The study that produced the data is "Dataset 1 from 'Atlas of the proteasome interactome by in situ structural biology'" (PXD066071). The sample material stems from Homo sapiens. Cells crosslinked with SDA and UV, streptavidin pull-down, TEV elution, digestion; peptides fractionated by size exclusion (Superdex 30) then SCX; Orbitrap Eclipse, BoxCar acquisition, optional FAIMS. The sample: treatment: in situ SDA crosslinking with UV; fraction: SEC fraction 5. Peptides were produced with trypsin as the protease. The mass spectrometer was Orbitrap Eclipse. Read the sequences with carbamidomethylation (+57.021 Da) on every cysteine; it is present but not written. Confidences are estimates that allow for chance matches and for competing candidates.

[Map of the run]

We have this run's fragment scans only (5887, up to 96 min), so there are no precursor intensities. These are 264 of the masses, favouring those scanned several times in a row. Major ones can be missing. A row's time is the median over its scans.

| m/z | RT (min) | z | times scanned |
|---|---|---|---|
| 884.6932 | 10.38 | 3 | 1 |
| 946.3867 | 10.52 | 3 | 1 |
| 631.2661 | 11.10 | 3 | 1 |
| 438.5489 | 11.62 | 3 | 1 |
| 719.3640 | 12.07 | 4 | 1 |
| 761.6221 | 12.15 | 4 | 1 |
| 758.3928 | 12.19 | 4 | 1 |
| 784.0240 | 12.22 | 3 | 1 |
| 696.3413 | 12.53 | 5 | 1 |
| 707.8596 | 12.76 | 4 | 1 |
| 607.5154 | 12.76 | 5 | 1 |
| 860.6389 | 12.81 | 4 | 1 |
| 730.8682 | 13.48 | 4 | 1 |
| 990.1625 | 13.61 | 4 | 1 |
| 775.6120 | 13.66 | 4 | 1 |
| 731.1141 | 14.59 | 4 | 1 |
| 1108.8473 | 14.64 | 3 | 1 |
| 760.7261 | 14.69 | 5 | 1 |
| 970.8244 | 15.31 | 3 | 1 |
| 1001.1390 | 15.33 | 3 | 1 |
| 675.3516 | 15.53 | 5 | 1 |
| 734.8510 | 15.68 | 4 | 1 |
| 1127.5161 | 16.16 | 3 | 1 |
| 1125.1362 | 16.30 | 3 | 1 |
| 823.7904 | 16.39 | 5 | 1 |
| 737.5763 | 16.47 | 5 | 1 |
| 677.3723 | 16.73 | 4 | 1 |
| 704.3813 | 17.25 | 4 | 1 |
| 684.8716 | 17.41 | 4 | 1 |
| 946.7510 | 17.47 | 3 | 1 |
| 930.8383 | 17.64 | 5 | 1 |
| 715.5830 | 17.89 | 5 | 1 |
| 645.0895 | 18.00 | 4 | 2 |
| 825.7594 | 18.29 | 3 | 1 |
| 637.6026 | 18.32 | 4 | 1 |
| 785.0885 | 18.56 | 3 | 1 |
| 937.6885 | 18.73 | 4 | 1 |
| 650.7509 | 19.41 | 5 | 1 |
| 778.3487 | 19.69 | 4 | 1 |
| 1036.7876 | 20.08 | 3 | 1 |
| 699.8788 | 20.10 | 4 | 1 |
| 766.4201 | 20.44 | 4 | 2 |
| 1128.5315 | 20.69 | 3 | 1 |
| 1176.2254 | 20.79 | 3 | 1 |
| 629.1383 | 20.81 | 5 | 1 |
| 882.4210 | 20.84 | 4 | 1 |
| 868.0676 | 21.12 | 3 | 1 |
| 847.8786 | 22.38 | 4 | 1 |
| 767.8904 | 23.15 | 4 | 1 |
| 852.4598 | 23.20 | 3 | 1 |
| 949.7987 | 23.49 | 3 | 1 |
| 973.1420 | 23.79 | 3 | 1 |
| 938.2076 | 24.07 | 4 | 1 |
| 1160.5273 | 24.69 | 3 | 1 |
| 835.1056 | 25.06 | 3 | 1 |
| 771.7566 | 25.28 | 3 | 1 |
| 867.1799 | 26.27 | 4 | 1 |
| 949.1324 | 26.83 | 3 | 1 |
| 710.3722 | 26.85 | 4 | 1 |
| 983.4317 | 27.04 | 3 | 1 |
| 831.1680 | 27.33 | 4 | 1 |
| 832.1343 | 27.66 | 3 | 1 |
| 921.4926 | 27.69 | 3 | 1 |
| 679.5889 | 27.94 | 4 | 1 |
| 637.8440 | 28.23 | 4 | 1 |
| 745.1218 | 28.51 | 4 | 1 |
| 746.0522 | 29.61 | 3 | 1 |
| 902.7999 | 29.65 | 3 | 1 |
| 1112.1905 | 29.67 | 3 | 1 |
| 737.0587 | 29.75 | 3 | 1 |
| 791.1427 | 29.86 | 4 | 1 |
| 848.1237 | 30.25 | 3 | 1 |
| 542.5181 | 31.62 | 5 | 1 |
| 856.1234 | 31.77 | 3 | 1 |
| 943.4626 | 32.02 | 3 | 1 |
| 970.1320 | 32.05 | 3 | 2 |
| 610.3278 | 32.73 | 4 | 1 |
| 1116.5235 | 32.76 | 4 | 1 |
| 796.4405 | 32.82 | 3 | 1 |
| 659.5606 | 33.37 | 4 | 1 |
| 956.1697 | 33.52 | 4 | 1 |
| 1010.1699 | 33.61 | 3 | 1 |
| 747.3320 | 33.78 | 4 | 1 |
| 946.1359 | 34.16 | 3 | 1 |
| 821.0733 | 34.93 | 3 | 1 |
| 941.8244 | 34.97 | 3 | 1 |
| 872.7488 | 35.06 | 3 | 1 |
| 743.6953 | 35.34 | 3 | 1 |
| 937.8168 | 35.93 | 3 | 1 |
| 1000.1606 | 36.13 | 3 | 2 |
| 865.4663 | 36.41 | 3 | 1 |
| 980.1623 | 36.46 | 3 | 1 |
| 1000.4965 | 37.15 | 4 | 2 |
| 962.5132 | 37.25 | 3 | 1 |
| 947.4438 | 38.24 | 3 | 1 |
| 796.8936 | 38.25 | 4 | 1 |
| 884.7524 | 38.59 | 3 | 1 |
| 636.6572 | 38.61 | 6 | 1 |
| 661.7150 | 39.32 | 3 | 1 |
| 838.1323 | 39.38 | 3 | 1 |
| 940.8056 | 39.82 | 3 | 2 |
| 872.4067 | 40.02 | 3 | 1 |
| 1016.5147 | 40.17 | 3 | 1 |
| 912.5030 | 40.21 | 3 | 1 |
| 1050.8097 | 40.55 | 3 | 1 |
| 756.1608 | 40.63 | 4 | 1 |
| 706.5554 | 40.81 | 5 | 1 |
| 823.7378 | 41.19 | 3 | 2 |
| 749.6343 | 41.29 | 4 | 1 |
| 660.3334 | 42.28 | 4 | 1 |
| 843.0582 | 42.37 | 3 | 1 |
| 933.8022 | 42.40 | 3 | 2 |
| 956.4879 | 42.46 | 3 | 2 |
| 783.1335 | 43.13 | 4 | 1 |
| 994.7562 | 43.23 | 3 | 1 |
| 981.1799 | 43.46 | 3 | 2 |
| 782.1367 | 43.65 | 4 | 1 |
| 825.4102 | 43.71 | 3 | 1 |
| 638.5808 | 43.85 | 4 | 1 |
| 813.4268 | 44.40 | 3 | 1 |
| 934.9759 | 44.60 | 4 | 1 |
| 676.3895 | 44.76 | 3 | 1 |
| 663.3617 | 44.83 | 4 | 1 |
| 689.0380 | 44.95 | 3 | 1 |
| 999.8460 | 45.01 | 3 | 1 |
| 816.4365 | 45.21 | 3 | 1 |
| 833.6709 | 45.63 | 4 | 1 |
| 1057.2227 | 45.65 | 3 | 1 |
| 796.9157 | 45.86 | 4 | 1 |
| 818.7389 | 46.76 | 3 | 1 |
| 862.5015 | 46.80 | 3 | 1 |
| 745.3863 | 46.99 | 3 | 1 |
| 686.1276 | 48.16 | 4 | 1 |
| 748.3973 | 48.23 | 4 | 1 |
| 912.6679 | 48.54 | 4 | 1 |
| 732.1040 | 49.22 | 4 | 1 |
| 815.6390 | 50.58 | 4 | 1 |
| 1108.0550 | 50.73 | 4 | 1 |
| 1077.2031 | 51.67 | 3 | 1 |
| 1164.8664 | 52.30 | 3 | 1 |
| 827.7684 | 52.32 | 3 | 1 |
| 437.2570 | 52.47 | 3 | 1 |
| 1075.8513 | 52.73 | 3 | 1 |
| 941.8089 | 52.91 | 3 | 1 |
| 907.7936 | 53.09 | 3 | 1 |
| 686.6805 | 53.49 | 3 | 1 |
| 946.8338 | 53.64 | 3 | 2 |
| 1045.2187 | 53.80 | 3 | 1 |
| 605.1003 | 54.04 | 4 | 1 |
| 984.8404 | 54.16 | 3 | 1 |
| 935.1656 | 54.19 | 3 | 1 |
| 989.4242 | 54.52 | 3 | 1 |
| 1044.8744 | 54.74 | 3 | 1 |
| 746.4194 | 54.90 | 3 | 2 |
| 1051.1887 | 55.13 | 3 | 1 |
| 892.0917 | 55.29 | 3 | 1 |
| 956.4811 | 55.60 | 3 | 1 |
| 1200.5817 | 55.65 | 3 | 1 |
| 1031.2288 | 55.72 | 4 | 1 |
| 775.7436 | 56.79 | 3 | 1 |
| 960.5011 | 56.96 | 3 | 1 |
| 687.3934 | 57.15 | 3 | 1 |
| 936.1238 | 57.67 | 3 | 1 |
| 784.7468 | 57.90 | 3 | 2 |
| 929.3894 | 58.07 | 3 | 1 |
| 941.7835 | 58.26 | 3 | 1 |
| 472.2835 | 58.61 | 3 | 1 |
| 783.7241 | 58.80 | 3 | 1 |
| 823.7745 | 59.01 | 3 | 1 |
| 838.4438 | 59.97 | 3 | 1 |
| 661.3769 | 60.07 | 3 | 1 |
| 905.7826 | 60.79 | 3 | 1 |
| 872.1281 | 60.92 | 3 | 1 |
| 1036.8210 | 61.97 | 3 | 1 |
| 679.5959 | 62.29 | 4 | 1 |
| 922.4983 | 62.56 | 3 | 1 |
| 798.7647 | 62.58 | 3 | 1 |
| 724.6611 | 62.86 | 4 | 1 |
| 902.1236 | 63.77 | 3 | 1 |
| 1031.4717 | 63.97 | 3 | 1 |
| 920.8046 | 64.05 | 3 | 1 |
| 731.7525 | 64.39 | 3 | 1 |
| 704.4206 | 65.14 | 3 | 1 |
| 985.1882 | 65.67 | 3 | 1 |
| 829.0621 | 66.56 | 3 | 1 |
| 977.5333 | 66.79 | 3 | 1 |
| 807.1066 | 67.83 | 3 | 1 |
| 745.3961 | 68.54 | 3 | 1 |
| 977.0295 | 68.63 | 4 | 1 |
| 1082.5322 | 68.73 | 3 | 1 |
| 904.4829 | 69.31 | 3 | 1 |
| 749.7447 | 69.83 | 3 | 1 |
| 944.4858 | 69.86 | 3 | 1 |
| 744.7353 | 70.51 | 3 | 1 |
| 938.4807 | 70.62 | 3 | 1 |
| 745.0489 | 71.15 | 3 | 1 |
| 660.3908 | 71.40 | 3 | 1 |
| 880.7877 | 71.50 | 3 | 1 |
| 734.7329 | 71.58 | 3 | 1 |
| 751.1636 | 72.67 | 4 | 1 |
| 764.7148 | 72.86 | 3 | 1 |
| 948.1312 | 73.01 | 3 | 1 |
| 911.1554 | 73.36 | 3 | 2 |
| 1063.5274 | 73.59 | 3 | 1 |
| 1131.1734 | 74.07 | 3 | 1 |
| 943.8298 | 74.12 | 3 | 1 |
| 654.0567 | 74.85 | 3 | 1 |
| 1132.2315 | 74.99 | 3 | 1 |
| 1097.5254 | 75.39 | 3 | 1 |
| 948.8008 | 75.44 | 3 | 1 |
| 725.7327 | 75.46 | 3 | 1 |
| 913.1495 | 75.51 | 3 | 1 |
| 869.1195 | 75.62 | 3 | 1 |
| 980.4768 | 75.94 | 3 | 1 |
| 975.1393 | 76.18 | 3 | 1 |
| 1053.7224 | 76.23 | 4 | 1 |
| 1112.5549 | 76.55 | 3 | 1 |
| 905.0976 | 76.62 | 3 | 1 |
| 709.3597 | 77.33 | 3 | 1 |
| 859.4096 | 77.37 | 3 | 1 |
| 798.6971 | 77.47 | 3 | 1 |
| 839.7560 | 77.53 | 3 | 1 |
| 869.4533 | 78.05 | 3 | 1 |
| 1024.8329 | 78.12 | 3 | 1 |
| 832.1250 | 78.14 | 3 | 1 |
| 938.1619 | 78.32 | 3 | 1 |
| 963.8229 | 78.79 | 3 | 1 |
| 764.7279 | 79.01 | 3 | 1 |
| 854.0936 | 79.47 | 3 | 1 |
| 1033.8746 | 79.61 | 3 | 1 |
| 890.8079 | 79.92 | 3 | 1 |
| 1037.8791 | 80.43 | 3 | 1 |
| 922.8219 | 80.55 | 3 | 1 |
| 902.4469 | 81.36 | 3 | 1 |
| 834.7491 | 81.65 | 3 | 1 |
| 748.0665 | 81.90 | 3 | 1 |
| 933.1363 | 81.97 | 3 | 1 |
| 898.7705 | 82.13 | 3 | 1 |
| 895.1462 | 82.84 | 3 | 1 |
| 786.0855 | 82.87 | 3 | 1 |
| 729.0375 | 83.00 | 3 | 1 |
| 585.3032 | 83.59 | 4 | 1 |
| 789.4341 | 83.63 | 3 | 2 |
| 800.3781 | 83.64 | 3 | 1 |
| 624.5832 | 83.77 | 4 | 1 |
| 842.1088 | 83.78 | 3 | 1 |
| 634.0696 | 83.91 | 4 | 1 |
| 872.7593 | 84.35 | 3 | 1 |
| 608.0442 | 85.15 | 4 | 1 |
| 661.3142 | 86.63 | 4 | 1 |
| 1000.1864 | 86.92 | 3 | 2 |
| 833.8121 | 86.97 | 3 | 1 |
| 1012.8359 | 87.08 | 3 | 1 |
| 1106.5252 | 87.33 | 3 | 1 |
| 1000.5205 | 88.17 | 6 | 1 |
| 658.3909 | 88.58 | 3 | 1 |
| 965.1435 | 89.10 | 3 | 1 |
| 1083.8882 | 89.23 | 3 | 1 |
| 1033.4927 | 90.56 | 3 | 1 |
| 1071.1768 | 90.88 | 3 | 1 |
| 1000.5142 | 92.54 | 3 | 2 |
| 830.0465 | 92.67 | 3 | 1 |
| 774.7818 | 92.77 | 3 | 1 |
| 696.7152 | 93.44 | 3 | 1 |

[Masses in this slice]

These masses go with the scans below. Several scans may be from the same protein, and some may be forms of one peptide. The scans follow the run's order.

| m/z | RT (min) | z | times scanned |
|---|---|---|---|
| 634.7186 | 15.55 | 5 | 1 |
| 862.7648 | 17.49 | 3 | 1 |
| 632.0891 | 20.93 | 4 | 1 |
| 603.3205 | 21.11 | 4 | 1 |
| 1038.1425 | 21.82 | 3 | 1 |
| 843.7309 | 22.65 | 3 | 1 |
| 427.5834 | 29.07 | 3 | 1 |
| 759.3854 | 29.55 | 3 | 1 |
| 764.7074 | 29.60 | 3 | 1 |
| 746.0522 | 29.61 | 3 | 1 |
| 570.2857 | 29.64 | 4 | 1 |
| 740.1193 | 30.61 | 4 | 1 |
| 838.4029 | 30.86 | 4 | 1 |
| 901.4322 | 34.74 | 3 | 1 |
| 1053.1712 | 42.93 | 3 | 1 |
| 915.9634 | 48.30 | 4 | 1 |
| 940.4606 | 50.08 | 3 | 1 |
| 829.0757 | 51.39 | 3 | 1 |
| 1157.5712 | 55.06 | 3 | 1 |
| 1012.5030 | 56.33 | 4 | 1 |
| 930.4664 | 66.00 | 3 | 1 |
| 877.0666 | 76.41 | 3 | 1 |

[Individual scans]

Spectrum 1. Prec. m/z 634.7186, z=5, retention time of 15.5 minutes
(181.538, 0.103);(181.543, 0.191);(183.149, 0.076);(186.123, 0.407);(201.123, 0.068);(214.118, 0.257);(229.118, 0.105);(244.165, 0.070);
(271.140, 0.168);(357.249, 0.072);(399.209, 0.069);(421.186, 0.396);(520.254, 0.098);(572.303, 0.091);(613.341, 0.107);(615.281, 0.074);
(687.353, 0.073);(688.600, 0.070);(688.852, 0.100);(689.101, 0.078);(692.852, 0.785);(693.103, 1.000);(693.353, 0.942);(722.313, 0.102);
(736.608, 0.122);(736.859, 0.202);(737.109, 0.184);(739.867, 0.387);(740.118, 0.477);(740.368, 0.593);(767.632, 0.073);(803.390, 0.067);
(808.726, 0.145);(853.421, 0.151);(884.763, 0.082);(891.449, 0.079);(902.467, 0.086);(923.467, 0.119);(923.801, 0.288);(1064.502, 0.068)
Ion assignments: a2 = 186.123; b2 = 214.118; b3 = 271.140; y3 = 399.209; y5 = 613.341; y14-NH3++ = 739.867; y14-NH3++ isotope = 740.368; y24+++ = 853.421; y26+++ = 923.467; y26+++ isotope = 923.801
Sequences that fit:
#1 NVGMPIAM[Oxidation]LLHTDGAHERPGGDATVTISHR [40%]
#2 NVGM[Oxidation]PIAMLLHTDGAHERPGGDATVTISHR [15%]
Localization is not certain.

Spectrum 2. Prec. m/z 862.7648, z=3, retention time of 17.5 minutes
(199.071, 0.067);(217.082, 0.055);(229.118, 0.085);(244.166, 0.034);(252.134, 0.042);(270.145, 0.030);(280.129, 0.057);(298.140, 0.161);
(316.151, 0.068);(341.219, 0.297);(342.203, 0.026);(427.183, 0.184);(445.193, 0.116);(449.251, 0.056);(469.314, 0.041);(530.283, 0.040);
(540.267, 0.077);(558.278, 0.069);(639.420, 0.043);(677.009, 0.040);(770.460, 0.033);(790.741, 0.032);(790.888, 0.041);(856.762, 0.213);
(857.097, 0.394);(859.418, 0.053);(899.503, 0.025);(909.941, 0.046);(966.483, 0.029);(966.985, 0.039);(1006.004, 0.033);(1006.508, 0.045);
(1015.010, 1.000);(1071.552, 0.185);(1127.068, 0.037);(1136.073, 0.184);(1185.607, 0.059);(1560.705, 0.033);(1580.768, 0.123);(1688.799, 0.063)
Ion assignments: b2-H2O = 199.071; b2 = 217.082; int VE = 229.118; y2 = 244.166; b3-H2O = 298.140; b3 = 316.151; y3 = 341.219; int VEL = 342.203; b4-H2O = 427.183; b4 = 445.193; int PLTH = 449.251; y4 = 469.314; a5 = 530.283; b5-H2O = 540.267; b5 = 558.278; y6 = 639.420; y7 = 770.460; y20+++ = 790.741; y13++ = 790.888; p-H2O+++ = 856.762; p-NH3+++ = 857.097; y14++ = 859.418; y8 = 899.503; y15++ = 909.941; y16++ = 966.483; y16++ isotope = 966.985; y17-H2O++ = 1006.004; y17-H2O++ isotope = 1006.508; y17++ = 1015.010; y18++ = 1071.552; y19-H2O++ = 1127.068; y19++ = 1136.073; y20++ = 1185.607; y13 = 1580.768
Sequences that fit:
#1 ESVELPLTHPEYYEEMGIKPPK [99%]

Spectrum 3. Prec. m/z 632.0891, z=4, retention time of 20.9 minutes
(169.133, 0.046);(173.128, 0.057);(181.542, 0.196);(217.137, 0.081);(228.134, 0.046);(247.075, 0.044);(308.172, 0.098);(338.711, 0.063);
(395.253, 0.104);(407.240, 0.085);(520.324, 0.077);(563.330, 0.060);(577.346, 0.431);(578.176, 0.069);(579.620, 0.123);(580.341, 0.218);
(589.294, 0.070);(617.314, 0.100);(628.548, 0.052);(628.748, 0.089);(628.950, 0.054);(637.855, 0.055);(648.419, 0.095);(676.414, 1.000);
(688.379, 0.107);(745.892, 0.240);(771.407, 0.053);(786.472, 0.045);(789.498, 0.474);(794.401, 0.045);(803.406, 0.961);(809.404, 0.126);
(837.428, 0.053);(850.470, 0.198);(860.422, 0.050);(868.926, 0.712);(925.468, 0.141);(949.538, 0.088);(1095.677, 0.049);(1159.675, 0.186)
Ion assignments: int MD = 247.075; b3 = 308.172; b7++ = 338.711; b8++ = 395.253; b4 = 407.240; b5 = 520.324; b6 = 577.346; y15+++ = 579.620; y10++ = 580.341; y16+++ = 617.314; y11++ = 637.855; a7 = 648.419; b7 = 676.414; y12++ = 688.379; y13++ = 745.892; y14-CH4SO++ = 771.407; y7-CH4SO = 786.472; b8 = 789.498; y14-H2O++ = 794.401; y14++ = 803.406; y7 = 850.470; y15++ = 868.926; y16++ = 925.468; y8 = 949.538; y10-CH4SO = 1095.677; y10 = 1159.675
Sequences that fit:
#1 VHAVIGVLMDDTDPLVTVM[Oxidation]KVEK [99%]

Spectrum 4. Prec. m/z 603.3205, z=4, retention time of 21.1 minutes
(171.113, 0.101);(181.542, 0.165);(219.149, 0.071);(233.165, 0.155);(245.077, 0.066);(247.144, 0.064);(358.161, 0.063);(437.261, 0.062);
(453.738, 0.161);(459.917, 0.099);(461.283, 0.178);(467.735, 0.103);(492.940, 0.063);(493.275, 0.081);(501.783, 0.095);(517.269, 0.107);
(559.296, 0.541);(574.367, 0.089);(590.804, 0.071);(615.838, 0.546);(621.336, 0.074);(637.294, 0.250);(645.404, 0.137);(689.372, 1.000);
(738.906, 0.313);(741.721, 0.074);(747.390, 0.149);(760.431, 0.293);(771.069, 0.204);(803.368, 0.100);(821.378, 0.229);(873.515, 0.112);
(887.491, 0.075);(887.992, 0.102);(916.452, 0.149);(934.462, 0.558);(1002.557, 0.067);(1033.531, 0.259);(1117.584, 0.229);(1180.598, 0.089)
Ion assignments: b2 = 171.113; int VF-CO = 219.149; int DE = 245.077; int VF = 247.144; int IDE = 358.161; y8++ = 437.261; y12+++ = 459.917; y4 = 461.283; b9++ = 467.735; y13+++ = 492.940; y13+++ isotope = 493.275; y9++ = 501.783; b10++ = 517.269; y10++ = 559.296; y5 = 574.367; b11++ = 590.804; y11++ = 615.838; b6 = 637.294; y6 = 645.404; y12++ = 689.372; y13++ = 738.906; y20+++ = 747.390; y7 = 760.431; y21+++ = 771.069; b8-H2O = 803.368; b8 = 821.378; y8 = 873.515; y16++ = 887.491; y16++ isotope = 887.992; b9-H2O = 916.452; b9 = 934.462; y9 = 1002.557; b10 = 1033.531; y10 = 1117.584; b11 = 1180.598
Sequences that fit:
#1 VAEEHAPSIVFIDEIDAIGTKR [99%]

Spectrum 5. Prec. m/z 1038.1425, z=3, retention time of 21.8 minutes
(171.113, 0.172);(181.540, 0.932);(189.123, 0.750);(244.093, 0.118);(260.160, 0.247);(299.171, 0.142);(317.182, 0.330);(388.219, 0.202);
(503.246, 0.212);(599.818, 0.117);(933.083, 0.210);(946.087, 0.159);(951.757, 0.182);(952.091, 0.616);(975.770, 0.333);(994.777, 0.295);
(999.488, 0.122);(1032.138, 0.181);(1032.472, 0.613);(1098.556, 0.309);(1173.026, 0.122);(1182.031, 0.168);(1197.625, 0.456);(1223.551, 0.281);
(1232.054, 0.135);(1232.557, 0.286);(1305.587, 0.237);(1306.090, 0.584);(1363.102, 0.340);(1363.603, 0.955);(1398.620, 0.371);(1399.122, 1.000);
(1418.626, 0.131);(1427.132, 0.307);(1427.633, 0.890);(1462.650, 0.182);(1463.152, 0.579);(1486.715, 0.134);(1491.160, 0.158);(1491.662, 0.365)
Ion assignments: b2 = 171.113; y2 = 189.123; int DAG = 244.093; y3 = 260.160; y4-H2O = 299.171; y4 = 317.182; y5 = 388.219; y6 = 503.246; b9 = 999.488; p-H2O+++ = 1032.138; p-NH3+++ = 1032.472; b10 = 1098.556; b22-NH3++ = 1173.026; b11 = 1197.625; b23-NH3++ = 1223.551; b23++ = 1232.054; b23++ isotope = 1232.557; b24++ = 1305.587; b24++ isotope = 1306.090; b25++ = 1363.102; b25++ isotope = 1363.603; b26++ = 1398.620; b26++ isotope = 1399.122; b27-NH3++ = 1418.626; b27++ = 1427.132; b27++ isotope = 1427.633; b28++ = 1462.650; y28-NH3++ = 1463.152; b14 = 1486.715; b29++ = 1491.160; b29++ isotope = 1491.662
Sequences that fit:
#1 GILGYTEHQVVSSDFNSDTHSSTFDAGAGI [90%]

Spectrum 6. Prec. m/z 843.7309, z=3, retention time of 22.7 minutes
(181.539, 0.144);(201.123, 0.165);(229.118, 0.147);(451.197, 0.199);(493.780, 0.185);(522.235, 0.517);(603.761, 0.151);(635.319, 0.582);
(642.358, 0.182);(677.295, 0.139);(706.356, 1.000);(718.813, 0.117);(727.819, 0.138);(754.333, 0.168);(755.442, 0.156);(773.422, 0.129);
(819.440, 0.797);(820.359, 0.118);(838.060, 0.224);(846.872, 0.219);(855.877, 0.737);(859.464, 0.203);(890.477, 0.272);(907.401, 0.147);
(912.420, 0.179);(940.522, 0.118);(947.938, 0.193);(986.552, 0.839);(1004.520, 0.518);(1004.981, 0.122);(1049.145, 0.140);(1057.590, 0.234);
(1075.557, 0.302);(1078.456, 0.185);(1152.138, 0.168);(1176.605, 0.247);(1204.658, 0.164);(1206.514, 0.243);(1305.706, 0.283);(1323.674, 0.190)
Ion assignments: y3 = 451.197; y4 = 522.235; b10++ = 603.761; y5 = 635.319; y6-CH4SO = 642.358; b11++ = 677.295; y6 = 706.356; b12-H2O++ = 718.813; b12++ = 727.819; b13-H2O++ = 754.333; y7-CH4SO = 755.442; y7 = 819.440; b14++ = 820.359; p-NH3+++ = 838.060; b15-H2O++ = 846.872; b15++ = 855.877; y8 = 890.477; b16++ = 912.420; y9-CH4SO = 940.522; b17++ = 947.938; y9 = 1004.520; y10 = 1075.557; b9 = 1078.456; y11 = 1176.605; b10 = 1206.514; y12 = 1323.674
Sequences that fit:
#1 EGMTKEECLQFTANALALAM[Oxidation]ER [99%]

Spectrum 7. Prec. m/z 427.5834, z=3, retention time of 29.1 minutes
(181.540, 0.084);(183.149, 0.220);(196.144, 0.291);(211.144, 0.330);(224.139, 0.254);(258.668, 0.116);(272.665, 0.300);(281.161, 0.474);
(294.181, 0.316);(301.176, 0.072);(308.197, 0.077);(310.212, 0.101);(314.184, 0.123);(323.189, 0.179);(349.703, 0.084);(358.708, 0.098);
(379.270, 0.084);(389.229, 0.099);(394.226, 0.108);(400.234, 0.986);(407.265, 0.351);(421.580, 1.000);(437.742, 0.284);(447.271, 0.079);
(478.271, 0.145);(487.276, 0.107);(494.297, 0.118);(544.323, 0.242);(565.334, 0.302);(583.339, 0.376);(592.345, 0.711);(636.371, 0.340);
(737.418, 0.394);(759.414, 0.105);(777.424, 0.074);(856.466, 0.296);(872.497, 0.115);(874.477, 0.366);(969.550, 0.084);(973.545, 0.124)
Ion assignments: int PL-CO = 183.149; int PL = 211.144; b5++ = 272.665; y2 = 294.181; b3 = 308.197; int PLV = 310.212; b6-H2O++ = 314.184; b6++ = 323.189; b7-H2O++ = 349.703; b7++ = 358.708; a4 = 379.270; b8++ = 394.226; b4 = 407.265; p-H2O+++ = 421.580; b9++ = 437.742; int PLVH = 447.271; y9-H2O++ = 478.271; y9++ = 487.276; y4 = 494.297; b5 = 544.323; y5 = 565.334; y11-H2O++ = 583.339; y11++ = 592.345; y6 = 636.371; y7 = 737.418; b9-H2O = 856.466; b9 = 874.477; b10-H2O = 969.550; y9 = 973.545
Sequences that fit:
#1 PPLVHTAASLFK [99%]

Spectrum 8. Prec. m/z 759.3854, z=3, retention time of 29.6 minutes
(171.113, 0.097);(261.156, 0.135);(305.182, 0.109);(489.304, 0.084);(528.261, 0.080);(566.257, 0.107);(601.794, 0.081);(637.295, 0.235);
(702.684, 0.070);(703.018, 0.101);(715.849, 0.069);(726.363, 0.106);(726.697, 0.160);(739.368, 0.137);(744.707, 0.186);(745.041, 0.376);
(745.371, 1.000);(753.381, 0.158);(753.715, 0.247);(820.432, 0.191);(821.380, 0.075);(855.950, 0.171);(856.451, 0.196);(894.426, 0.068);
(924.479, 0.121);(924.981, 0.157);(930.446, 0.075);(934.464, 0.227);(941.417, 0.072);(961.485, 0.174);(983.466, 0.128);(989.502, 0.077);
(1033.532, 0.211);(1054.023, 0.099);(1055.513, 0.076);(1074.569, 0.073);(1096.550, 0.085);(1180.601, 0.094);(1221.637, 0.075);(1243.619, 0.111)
Relative to scan 4, the neutral mass is about 134.12 Da lighter. Recurring here: that scan's b2, b6, b8, b9, b10 and b11. Shifted by that mass, divided by the ion's charge: that scan's y10 to 983.466 (y9 here), y16++ to 820.432 (y15++ here), y20+++ to 702.684 (y19+++ here), y21+++ to 726.363 (y20+++ here).
Ion assignments: b2 = 171.113; y3 = 305.182; y5 = 489.304; b5 = 566.257; b6 = 637.295; y19+++ = 702.684; y19+++ isotope = 703.018; b13++ = 715.849; y20+++ = 726.363; y20+++ isotope = 726.697; p-H2O+++ = 753.381; p-NH3+++ = 753.715; y15++ = 820.432; b8 = 821.380; y16++ = 855.950; y16++ isotope = 856.451; b16++ = 894.426; y17++ = 924.479; y17++ isotope = 924.981; b9 = 934.464; y9 = 983.466; b10 = 1033.532; y10 = 1096.550; b11 = 1180.601; y11 = 1243.619
Sequences that fit:
#1 VAEEHAPSIVFIDEIDAIGTK plus a sodium ion in place of a proton (+21.982 Da), site not determined [90%]

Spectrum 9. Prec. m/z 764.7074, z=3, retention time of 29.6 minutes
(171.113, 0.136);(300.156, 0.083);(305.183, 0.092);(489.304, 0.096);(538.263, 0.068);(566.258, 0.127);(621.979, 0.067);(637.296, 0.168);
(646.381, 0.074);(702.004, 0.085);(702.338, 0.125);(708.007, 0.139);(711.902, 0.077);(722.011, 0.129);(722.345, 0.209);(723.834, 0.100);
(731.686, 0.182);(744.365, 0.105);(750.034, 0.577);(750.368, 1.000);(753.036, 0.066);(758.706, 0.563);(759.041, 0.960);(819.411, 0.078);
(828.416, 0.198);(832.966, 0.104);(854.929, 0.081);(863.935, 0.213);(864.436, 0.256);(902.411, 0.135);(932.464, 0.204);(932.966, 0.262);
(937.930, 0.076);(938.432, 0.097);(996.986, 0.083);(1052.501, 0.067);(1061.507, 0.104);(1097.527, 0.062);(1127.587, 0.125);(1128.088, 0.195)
Ion assignments: b2 = 171.113; b3 = 300.156; y3 = 305.183; y5 = 489.304; a5 = 538.263; b5 = 566.258; b6 = 637.296; y19+++ = 708.007; y20+++ = 731.686; p-H2O+++ = 758.706; p-NH3+++ = 759.041; y15-H2O++ = 819.411; y15++ = 828.416; y16-H2O++ = 854.929; y16++ = 863.935; y16++ isotope = 864.436; b16++ = 902.411; y17++ = 932.464; y17++ isotope = 932.966; b17++ = 937.930; b17++ isotope = 938.432; y18++ = 996.986; y19-H2O++ = 1052.501; y19++ = 1061.507
Sequences that fit:
#1 VAEEHAPSIVFIDEIDAIGTK with a calcium ion in place of two protons (+37.947 Da); the site is not settled [40%]

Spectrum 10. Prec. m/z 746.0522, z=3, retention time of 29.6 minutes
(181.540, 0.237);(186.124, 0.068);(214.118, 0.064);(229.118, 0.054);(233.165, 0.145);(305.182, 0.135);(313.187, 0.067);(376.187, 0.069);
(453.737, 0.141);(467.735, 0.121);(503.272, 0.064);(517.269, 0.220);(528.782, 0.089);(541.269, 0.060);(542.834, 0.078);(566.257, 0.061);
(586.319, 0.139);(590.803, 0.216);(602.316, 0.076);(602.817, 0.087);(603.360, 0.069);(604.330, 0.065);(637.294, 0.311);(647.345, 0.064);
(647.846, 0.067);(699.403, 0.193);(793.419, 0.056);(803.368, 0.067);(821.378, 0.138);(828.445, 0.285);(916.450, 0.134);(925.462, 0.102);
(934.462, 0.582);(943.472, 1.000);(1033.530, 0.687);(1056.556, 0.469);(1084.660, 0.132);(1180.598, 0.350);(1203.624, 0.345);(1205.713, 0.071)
Ion assignments: -
Sequences that fit: no peptide assigned

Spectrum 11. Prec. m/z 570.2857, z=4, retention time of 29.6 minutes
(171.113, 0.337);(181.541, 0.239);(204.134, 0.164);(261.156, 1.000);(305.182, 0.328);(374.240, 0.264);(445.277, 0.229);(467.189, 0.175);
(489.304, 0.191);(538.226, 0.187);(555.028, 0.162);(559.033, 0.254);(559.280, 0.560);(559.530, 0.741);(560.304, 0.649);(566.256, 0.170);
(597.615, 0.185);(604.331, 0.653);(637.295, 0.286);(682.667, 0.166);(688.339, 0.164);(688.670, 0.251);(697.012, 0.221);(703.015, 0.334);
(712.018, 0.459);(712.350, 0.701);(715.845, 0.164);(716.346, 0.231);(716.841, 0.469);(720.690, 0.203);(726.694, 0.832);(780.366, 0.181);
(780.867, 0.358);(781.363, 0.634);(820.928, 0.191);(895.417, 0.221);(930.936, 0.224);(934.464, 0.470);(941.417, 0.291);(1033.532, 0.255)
Relative to scan 8, the neutral mass is about 1.98 Da heavier. Shared peaks include scan 8's b2, b5, b6, b9, b10, y3 and y5. Moved by the same mass, divided by the ion's charge: scan 8's b13++ to 716.841, b16++ to 895.417.
Ion assignments: b2 = 171.113; y3 = 305.182; int AEEH = 467.189; y5 = 489.304; b5 = 566.256; y6 = 604.331; b6 = 637.295; b13++ = 716.841; b14++ = 781.363; b16++ = 895.417; b17++ = 930.936; b9 = 934.464; b10 = 1033.532
Sequences that fit:
#1 VAEEHAPSIVFIDEIDAIGTK with an aluminium ion in place of three protons (+23.958 Da) (unlocalised) [90%]

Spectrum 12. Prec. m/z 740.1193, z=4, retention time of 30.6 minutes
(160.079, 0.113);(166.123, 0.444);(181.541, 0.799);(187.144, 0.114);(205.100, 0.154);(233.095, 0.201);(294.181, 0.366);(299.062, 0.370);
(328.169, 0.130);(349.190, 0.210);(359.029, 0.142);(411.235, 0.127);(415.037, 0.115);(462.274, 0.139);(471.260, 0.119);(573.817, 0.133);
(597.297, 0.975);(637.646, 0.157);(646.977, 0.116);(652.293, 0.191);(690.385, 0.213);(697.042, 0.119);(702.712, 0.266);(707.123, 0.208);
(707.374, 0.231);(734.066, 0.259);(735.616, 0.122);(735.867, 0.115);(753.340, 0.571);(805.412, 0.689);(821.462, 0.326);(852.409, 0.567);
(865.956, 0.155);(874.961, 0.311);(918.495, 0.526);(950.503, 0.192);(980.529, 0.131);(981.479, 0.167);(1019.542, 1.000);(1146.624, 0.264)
Ion assignments: y3 = 349.190; y4 = 462.274; b16+++ = 646.977; y6 = 690.385; p-H2O++++ = 735.616; p-NH3++++ = 735.867; y7 = 805.412; y8 = 918.495; y9 = 1019.542
Sequences that fit:
#1 RIFQIHTSRM[Oxidation]TLADDVTLDDLIMAK with a calcium ion in place of two protons (+37.947 Da); the site is not settled [40%]

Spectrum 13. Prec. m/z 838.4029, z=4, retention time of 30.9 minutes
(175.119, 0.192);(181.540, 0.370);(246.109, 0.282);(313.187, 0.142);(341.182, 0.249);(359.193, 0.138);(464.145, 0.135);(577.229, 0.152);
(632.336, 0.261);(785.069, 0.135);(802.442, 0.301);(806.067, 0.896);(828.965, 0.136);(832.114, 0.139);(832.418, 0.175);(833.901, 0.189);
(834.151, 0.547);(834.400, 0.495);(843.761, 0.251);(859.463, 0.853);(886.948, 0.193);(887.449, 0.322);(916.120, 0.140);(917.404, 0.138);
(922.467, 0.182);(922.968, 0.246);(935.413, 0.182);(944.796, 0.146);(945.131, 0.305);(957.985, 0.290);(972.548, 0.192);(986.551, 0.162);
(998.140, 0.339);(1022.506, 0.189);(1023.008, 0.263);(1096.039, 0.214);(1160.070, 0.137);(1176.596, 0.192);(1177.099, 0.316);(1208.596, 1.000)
Ion assignments: y1 = 175.119; b3 = 246.109; b4-H2O = 341.182; b4 = 359.193; int CSSE = 464.145; y21+++ = 806.067; p-H2O++++ = 833.901; p-NH3++++ = 834.151; p-NH3++++ isotope = 834.400; y22+++ = 843.761; y14++ = 886.948; y14++ isotope = 887.449; b9-H2O = 917.404; y15++ = 922.467; y15++ isotope = 922.968; b9 = 935.413; y25+++ = 944.796; y25+++ isotope = 945.131; y16++ = 957.985; y26+++ = 998.140; y17++ = 1022.506; y17++ isotope = 1023.008; y18++ = 1096.039; y20++ = 1160.070; y21-CH4SO++ = 1176.596; y21-CH4SO++ isotope = 1177.099; y21++ = 1208.596
Sequences that fit:
#1 SGTICSSELPGAFEAAGFHLNEHLYNM[Oxidation]IIR [90%]

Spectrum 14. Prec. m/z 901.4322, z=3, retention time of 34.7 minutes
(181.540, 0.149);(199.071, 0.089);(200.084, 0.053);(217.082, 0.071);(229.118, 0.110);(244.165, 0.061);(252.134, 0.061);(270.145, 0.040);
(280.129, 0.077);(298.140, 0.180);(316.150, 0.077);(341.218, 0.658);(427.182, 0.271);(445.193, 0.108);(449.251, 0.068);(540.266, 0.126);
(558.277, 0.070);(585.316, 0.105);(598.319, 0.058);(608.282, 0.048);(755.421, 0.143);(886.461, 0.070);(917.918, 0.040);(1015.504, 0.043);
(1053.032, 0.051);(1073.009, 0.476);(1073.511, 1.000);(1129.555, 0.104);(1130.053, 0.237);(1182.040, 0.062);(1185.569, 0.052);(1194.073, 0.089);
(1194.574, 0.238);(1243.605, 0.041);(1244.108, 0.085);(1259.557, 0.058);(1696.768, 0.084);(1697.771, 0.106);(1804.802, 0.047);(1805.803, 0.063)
Ion assignments: b2-H2O = 199.071; b2 = 217.082; int VE = 229.118; y2 = 244.165; b3-H2O = 298.140; b3 = 316.150; y3 = 341.218; b4-H2O = 427.182; b4 = 445.193; int PLTH = 449.251; b5-H2O = 540.266; b5 = 558.277; y7 = 886.461; y8 = 1015.504; y17++ = 1073.009; y17++ isotope = 1073.511; y18++ = 1129.555; y18++ isotope = 1130.053; y19-NH3++ = 1185.569; y19++ = 1194.073; y19++ isotope = 1194.574; y20++ = 1243.605; y20++ isotope = 1244.108; y13 = 1696.768; y13 isotope = 1697.771
Sequences that fit:
#1 ESVELPLTHPEYYEEM[Oxidation]GIK[Succinyl]PPK [30%]

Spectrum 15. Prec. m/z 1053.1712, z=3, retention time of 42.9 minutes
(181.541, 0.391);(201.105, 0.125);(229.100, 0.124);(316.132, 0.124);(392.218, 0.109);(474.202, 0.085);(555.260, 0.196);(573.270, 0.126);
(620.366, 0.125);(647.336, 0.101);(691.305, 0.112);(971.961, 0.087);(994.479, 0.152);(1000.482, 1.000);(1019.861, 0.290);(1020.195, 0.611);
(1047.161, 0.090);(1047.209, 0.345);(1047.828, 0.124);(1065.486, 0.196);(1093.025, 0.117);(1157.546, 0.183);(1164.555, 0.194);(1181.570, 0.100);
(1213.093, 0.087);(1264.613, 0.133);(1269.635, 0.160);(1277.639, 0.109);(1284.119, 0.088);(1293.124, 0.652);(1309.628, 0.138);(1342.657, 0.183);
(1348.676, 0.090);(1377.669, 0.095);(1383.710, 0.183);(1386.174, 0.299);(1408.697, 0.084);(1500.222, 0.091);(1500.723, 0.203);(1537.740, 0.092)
Ion assignments: int PM-CO = 201.105; int PM = 229.100; int PMS = 316.132; b5 = 474.202; b6-H2O = 555.260; b6 = 573.270; y6 = 691.305; y18++ = 971.961; y28+++ = 1000.482; p-H2O+++ = 1047.161; y10 = 1065.486; y20++ = 1093.025; y21++ = 1157.546; y11 = 1164.555; y23++ = 1264.613; y12 = 1277.639; y24-H2O++ = 1284.119; y24++ = 1293.124; y25++ = 1342.657; y13 = 1348.676; y26-NH3++ = 1377.669; y26++ = 1386.174; y28++ = 1500.222; y28++ isotope = 1500.723
Sequences that fit:
#1 GTPMSVGTLEEIIDDNHAIVSTSVGSEHYV [90%]

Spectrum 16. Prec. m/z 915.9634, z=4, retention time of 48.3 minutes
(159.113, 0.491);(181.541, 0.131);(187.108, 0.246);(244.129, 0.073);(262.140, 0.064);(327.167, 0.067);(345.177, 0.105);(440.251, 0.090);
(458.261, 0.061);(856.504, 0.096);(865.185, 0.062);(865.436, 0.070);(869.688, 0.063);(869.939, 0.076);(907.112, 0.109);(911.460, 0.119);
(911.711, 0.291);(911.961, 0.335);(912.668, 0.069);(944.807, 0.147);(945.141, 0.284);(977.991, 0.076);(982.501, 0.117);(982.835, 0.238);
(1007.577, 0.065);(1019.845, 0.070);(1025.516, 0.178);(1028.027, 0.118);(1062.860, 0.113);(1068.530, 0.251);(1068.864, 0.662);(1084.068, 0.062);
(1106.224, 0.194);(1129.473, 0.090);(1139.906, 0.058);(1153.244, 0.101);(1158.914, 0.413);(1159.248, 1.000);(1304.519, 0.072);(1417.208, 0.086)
Ion assignments: a2 = 159.113; b2 = 187.108; b3 = 244.129; y2 = 262.140; b4-H2O = 327.167; b4 = 345.177; b5-H2O = 440.251; b5 = 458.261; y25+++ = 907.112; p-H2O++++ = 911.460; p-NH3++++ = 911.711; p-NH3++++ isotope = 911.961; y26+++ = 944.807; y26+++ isotope = 945.141; y18++ = 977.991; y27+++ = 982.501; y27+++ isotope = 982.835; y9 = 1007.577; y28+++ = 1025.516; y29+++ = 1068.530; y29+++ isotope = 1068.864; y20++ = 1084.068; y30+++ = 1106.224; y31+++ = 1139.906; y32+++ = 1158.914; y32+++ isotope = 1159.248
Sequences that fit:
#1 SVGTLEEIIDDNHAIVSTSVGSEHYVSILSFVDK [90%]

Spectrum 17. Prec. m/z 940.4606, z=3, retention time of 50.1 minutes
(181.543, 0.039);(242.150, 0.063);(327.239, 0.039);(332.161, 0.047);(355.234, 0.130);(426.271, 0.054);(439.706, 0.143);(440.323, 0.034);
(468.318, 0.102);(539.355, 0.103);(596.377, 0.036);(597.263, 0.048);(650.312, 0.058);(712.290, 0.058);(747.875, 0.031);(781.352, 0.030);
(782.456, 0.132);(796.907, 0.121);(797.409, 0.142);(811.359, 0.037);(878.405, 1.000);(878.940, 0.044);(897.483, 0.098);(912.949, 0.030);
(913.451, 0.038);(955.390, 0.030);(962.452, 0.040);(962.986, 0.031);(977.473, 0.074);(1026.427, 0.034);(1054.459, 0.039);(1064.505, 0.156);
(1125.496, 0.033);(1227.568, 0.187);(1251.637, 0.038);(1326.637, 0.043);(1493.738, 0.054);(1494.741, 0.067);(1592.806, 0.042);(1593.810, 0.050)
Ion assignments: b3 = 242.150; a4 = 327.239; b4 = 355.234; y8++ = 439.706; a5 = 440.323; b5 = 468.318; b6 = 539.355; b7 = 596.377; int PQEGGQ = 597.263; y6 = 650.312; y7 = 781.352; b8 = 782.456; y8 = 878.405; b9 = 897.483; y9 = 977.473; y10 = 1064.505; y11 = 1227.568; b12 = 1251.637; y12 = 1326.637; b15 = 1493.738; b15 isotope = 1494.741; b16 = 1592.806; b16 isotope = 1593.810
Sequences that fit:
#1 AGIIIAGWDPQEGGQVYSVPMGGMMVR [99%]

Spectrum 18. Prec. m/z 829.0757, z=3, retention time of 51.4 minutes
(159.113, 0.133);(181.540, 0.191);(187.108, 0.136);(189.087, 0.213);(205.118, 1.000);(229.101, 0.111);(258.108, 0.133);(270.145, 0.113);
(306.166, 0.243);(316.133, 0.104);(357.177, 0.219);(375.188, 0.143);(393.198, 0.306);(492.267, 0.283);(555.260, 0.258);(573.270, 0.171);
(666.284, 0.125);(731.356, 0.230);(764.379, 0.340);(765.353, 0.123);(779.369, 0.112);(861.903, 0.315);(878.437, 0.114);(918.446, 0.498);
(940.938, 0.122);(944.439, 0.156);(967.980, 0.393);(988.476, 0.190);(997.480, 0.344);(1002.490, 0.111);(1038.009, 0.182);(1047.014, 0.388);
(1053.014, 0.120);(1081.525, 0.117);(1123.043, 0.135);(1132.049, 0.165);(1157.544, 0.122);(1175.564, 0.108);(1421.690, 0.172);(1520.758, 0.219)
Relative to scan 15, this peptide measures about 672.29 Da lighter. Recurring here: that scan's b6. Shifted by that mass: that scan's y10 to 393.198 (y4 here), y11 to 492.267 (y5 here).
Ion assignments: y2-H2O = 187.108; int ST = 189.087; y2 = 205.118; int PM = 229.101; y3 = 306.166; int PMS = 316.133; y4-H2O = 375.188; y4 = 393.198; y5 = 492.267; b6-H2O = 555.260; b6 = 573.270; b18++ = 940.938; b19-H2O++ = 988.476; b19++ = 997.480; b20-H2O++ = 1038.009; b20++ = 1047.014; b21-H2O++ = 1081.525; b22-H2O++ = 1132.049; y11 = 1157.544; b23-H2O++ = 1175.564
Sequences that fit:
#1 GTPMSVGTLEEIIDDNHAIVSTSV [90%]

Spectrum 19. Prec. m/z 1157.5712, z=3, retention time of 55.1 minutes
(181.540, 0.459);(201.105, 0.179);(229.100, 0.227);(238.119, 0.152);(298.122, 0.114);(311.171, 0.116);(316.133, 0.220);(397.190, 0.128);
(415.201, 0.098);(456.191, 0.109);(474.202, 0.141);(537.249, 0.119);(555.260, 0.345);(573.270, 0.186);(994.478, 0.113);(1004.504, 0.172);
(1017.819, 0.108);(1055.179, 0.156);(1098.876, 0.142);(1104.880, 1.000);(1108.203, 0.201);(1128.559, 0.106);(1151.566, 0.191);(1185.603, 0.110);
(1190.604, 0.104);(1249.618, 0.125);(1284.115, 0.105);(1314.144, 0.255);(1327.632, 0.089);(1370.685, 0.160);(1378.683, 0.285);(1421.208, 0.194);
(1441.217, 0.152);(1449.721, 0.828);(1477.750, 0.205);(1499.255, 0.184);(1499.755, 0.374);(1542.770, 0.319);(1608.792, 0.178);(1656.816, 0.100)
Against scan 15, the neutral mass is about 313.20 Da heavier. Recurring here: scan 15's b5 and b6. Moved by the same mass, divided by the ion's charge: scan 15's y6 to 1004.504 (y9 here), y10 to 1378.683 (y13 here), y11 to 1477.750 (y14 here), y18++ to 1128.559 (y21++ here), y20++ to 1249.618 (y23++ here).
Ion assignments: int PM-CO = 201.105; int PM = 229.100; b3-H2O = 238.119; int PMS-H2O = 298.122; int PMS = 316.133; int PMSV = 415.201; b5-H2O = 456.191; b5 = 474.202; b6-H2O = 555.260; b6 = 573.270; y9 = 1004.504; y31+++ = 1104.880; y21++ = 1128.559; p-H2O+++ = 1151.566; y11 = 1190.604; y23++ = 1249.618; y24++ = 1314.144; y25++ = 1370.685; y13 = 1378.683; y26++ = 1421.208; y27-NH3++ = 1441.217; y27++ = 1449.721; y14 = 1477.750; y28++ = 1499.255; y28++ isotope = 1499.755; y29++ = 1542.770; y31++ = 1656.816
Sequences that fit:
#1 GTPMSVGTLEEIIDDNHAIVSTSVGSEHYVSIL [90%]

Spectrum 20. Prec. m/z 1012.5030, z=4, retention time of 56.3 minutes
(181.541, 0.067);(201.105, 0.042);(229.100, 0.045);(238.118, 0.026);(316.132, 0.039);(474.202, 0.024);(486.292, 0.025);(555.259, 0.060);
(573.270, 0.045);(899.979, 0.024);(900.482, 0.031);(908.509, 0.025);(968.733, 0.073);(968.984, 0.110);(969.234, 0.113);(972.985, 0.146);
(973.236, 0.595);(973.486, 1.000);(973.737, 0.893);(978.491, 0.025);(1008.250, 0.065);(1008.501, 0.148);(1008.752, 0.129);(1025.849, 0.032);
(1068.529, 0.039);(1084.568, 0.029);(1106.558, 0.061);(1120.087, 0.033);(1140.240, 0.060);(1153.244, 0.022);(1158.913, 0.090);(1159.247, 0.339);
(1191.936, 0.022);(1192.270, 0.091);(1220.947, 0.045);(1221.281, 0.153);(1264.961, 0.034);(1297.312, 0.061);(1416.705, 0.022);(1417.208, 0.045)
Against scan 16, this peptide measures about 386.16 Da heavier. Shared peaks include scan 16's y29+++ and y32+++. Moved by the same mass: that scan's b2 to 573.270 (b6 here).
Ion assignments: b3-H2O = 238.118; b5 = 474.202; b6-H2O = 555.259; b6 = 573.270; y8 = 908.509; y18-H2O++ = 968.984; y36++++ = 972.985; y36++++ isotope = 973.236; y36++++ 2nd isotope = 973.486; y36++++ 3rd isotope = 973.737; p-NH3++++ = 1008.250; p-NH3++++ isotope = 1008.501; p-NH3++++ 2nd isotope = 1008.752; y29+++ = 1068.529; y32+++ = 1158.913; y32+++ isotope = 1159.247; y33+++ = 1191.936; y33+++ isotope = 1192.270; y34+++ = 1220.947; y34+++ isotope = 1221.281; y26++ = 1416.705; y26++ isotope = 1417.208
Sequences that fit:
#1 GTPMSVGTLEEIIDDNHAIVSTSVGSEHYVSILSFVDK [60%]

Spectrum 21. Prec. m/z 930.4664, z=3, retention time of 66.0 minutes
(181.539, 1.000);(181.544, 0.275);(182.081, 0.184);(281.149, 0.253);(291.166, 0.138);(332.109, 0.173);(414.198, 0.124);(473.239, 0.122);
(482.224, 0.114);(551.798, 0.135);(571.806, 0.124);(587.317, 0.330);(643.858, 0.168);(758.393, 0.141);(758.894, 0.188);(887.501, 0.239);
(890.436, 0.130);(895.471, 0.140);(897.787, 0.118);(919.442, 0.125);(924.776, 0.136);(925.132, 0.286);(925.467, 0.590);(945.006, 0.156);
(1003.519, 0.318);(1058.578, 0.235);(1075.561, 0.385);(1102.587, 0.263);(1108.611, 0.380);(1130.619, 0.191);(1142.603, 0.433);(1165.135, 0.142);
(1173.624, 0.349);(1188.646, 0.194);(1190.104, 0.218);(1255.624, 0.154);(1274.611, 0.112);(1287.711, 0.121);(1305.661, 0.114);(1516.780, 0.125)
Ion assignments: y1 = 182.081; y2 = 281.149; int AIND = 414.198; int DPFI = 473.239; b11++ = 551.798; b12++ = 587.317; b13++ = 643.858; b15++ = 758.393; b15++ isotope = 758.894; b9 = 890.436; b10 = 1003.519; b11 = 1102.587; b12 = 1173.624; y10 = 1274.611
Sequences that fit:
#1 AAFNSGKVDIVAINDPFIDLNYMVY [90%]

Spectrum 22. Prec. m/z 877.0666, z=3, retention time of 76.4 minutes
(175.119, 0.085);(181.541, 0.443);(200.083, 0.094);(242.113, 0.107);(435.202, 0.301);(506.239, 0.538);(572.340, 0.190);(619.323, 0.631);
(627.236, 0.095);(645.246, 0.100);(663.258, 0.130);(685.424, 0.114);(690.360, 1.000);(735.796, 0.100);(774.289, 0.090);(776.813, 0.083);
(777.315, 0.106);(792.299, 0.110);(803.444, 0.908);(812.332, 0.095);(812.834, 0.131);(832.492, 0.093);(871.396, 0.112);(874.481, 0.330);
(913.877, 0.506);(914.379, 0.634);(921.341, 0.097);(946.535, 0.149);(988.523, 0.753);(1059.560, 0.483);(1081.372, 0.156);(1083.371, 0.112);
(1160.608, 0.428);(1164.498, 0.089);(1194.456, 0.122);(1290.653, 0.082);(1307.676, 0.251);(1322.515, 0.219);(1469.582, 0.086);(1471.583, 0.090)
Ion assignments: y1 = 175.119; y3 = 435.202; y4 = 506.239; y5 = 619.323; b5 = 663.258; y6 = 690.360; b12-H2O++ = 776.813; b12-NH3++ = 777.315; b6 = 792.299; y7 = 803.444; b13-H2O++ = 812.332; b13-NH3++ = 812.834; p-NH3+++ = 871.396; y8 = 874.481; b15++ = 913.877; b15++ isotope = 914.379; b7 = 921.341; y9 = 988.523; y10 = 1059.560; b8 = 1081.372; y11 = 1160.608; b9 = 1194.456; y12-NH3 = 1290.653; y12 = 1307.676; b10 = 1322.515; b11 = 1469.582
Sequences that fit:
#1 EGM[Oxidation]TK[Succinyl]EECLQFTANALALAMER [75%]

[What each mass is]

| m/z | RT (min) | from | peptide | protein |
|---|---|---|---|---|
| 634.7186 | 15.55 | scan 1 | NVGMPIAM[Oxidation]LLHTDGAHERPGGDATVTISHR (only a guess) | MTHFD2, if the peptide is right |
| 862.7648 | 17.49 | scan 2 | ESVELPLTHPEYYEEMGIKPPK | PSMC1 |
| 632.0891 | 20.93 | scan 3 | VHAVIGVLMDDTDPLVTVM[Oxidation]KVEK | PSMC1 |
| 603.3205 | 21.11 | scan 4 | VAEEHAPSIVFIDEIDAIGTKR | PSMC1 |
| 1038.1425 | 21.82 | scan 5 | GILGYTEHQVVSSDFNSDTHSSTFDAGAGI | GAPDH |
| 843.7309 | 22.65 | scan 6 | EGMTKEECLQFTANALALAM[Oxidation]ER | PSMB6 |
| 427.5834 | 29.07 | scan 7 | PPLVHTAASLFK | PSMB6 |
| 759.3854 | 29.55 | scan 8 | VAEEHAPSIVFIDEIDAIGTK, carrying a sodium ion in place of a proton (+21.982 Da) at an undetermined site | PSMC1 |
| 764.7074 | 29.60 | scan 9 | VAEEHAPSIVFIDEIDAIGTK with a calcium ion in place of two protons (+37.947 Da) (unlocalised) (only a guess) | PSMC1, if the peptide is right |
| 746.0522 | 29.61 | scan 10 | unknown | - |
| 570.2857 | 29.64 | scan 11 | VAEEHAPSIVFIDEIDAIGTK with an aluminium ion in place of three protons (+23.958 Da); the site is not settled | PSMC1 |
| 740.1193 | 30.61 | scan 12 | RIFQIHTSRM[Oxidation]TLADDVTLDDLIMAK with a calcium ion in place of two protons (+37.947 Da) (unlocalised) (only a guess) | PSMC1, if the peptide is right |
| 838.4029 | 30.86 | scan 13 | SGTICSSELPGAFEAAGFHLNEHLYNM[Oxidation]IIR | CAPNS1 |
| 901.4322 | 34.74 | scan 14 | ESVELPLTHPEYYEEM[Oxidation]GIK[Succinyl]PPK (only a guess) | PSMC1, if the peptide is right |
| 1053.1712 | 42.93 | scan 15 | GTPMSVGTLEEIIDDNHAIVSTSVGSEHYV | PSMC1 |
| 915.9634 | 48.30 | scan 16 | SVGTLEEIIDDNHAIVSTSVGSEHYVSILSFVDK | PSMC1 |
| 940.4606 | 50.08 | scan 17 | AGIIIAGWDPQEGGQVYSVPMGGMMVR | PSMB6 |
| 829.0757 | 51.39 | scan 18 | GTPMSVGTLEEIIDDNHAIVSTSV | PSMC1 |
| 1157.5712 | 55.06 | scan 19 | GTPMSVGTLEEIIDDNHAIVSTSVGSEHYVSIL | PSMC1 |
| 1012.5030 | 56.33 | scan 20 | GTPMSVGTLEEIIDDNHAIVSTSVGSEHYVSILSFVDK (uncertain) | PSMC1, if the peptide is right |
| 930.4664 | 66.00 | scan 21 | AAFNSGKVDIVAINDPFIDLNYMVY | GAPDH |
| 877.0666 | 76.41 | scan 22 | EGM[Oxidation]TK[Succinyl]EECLQFTANALALAMER (uncertain) | PSMB6, if the peptide is right |

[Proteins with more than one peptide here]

- Scans 2, 3, 4, 8, 11, 15, 16, 18 and 19: 8 peptides of 26S proteasome regulatory subunit 4 (PSMC1, P62191). These scans cover residues 104-141, 156-178, 199-220 and 273-294 of its 440 residues. Scans 9, 12, 14 and 20 may belong here too.
- Scans 5 and 21: 2 peptides of Glyceraldehyde-3-phosphate dehydrogenase (GAPDH, P04406). These scans cover residues 21-45 and 272-301 of its 335 residues.
- Scans 6, 7 and 17: 3 peptides of Proteasome subunit beta type-6 (PSMB6, P28072). These scans cover residues 107-118, 130-156 and 179-200 of its 239 residues. Scan 22 may belong here too.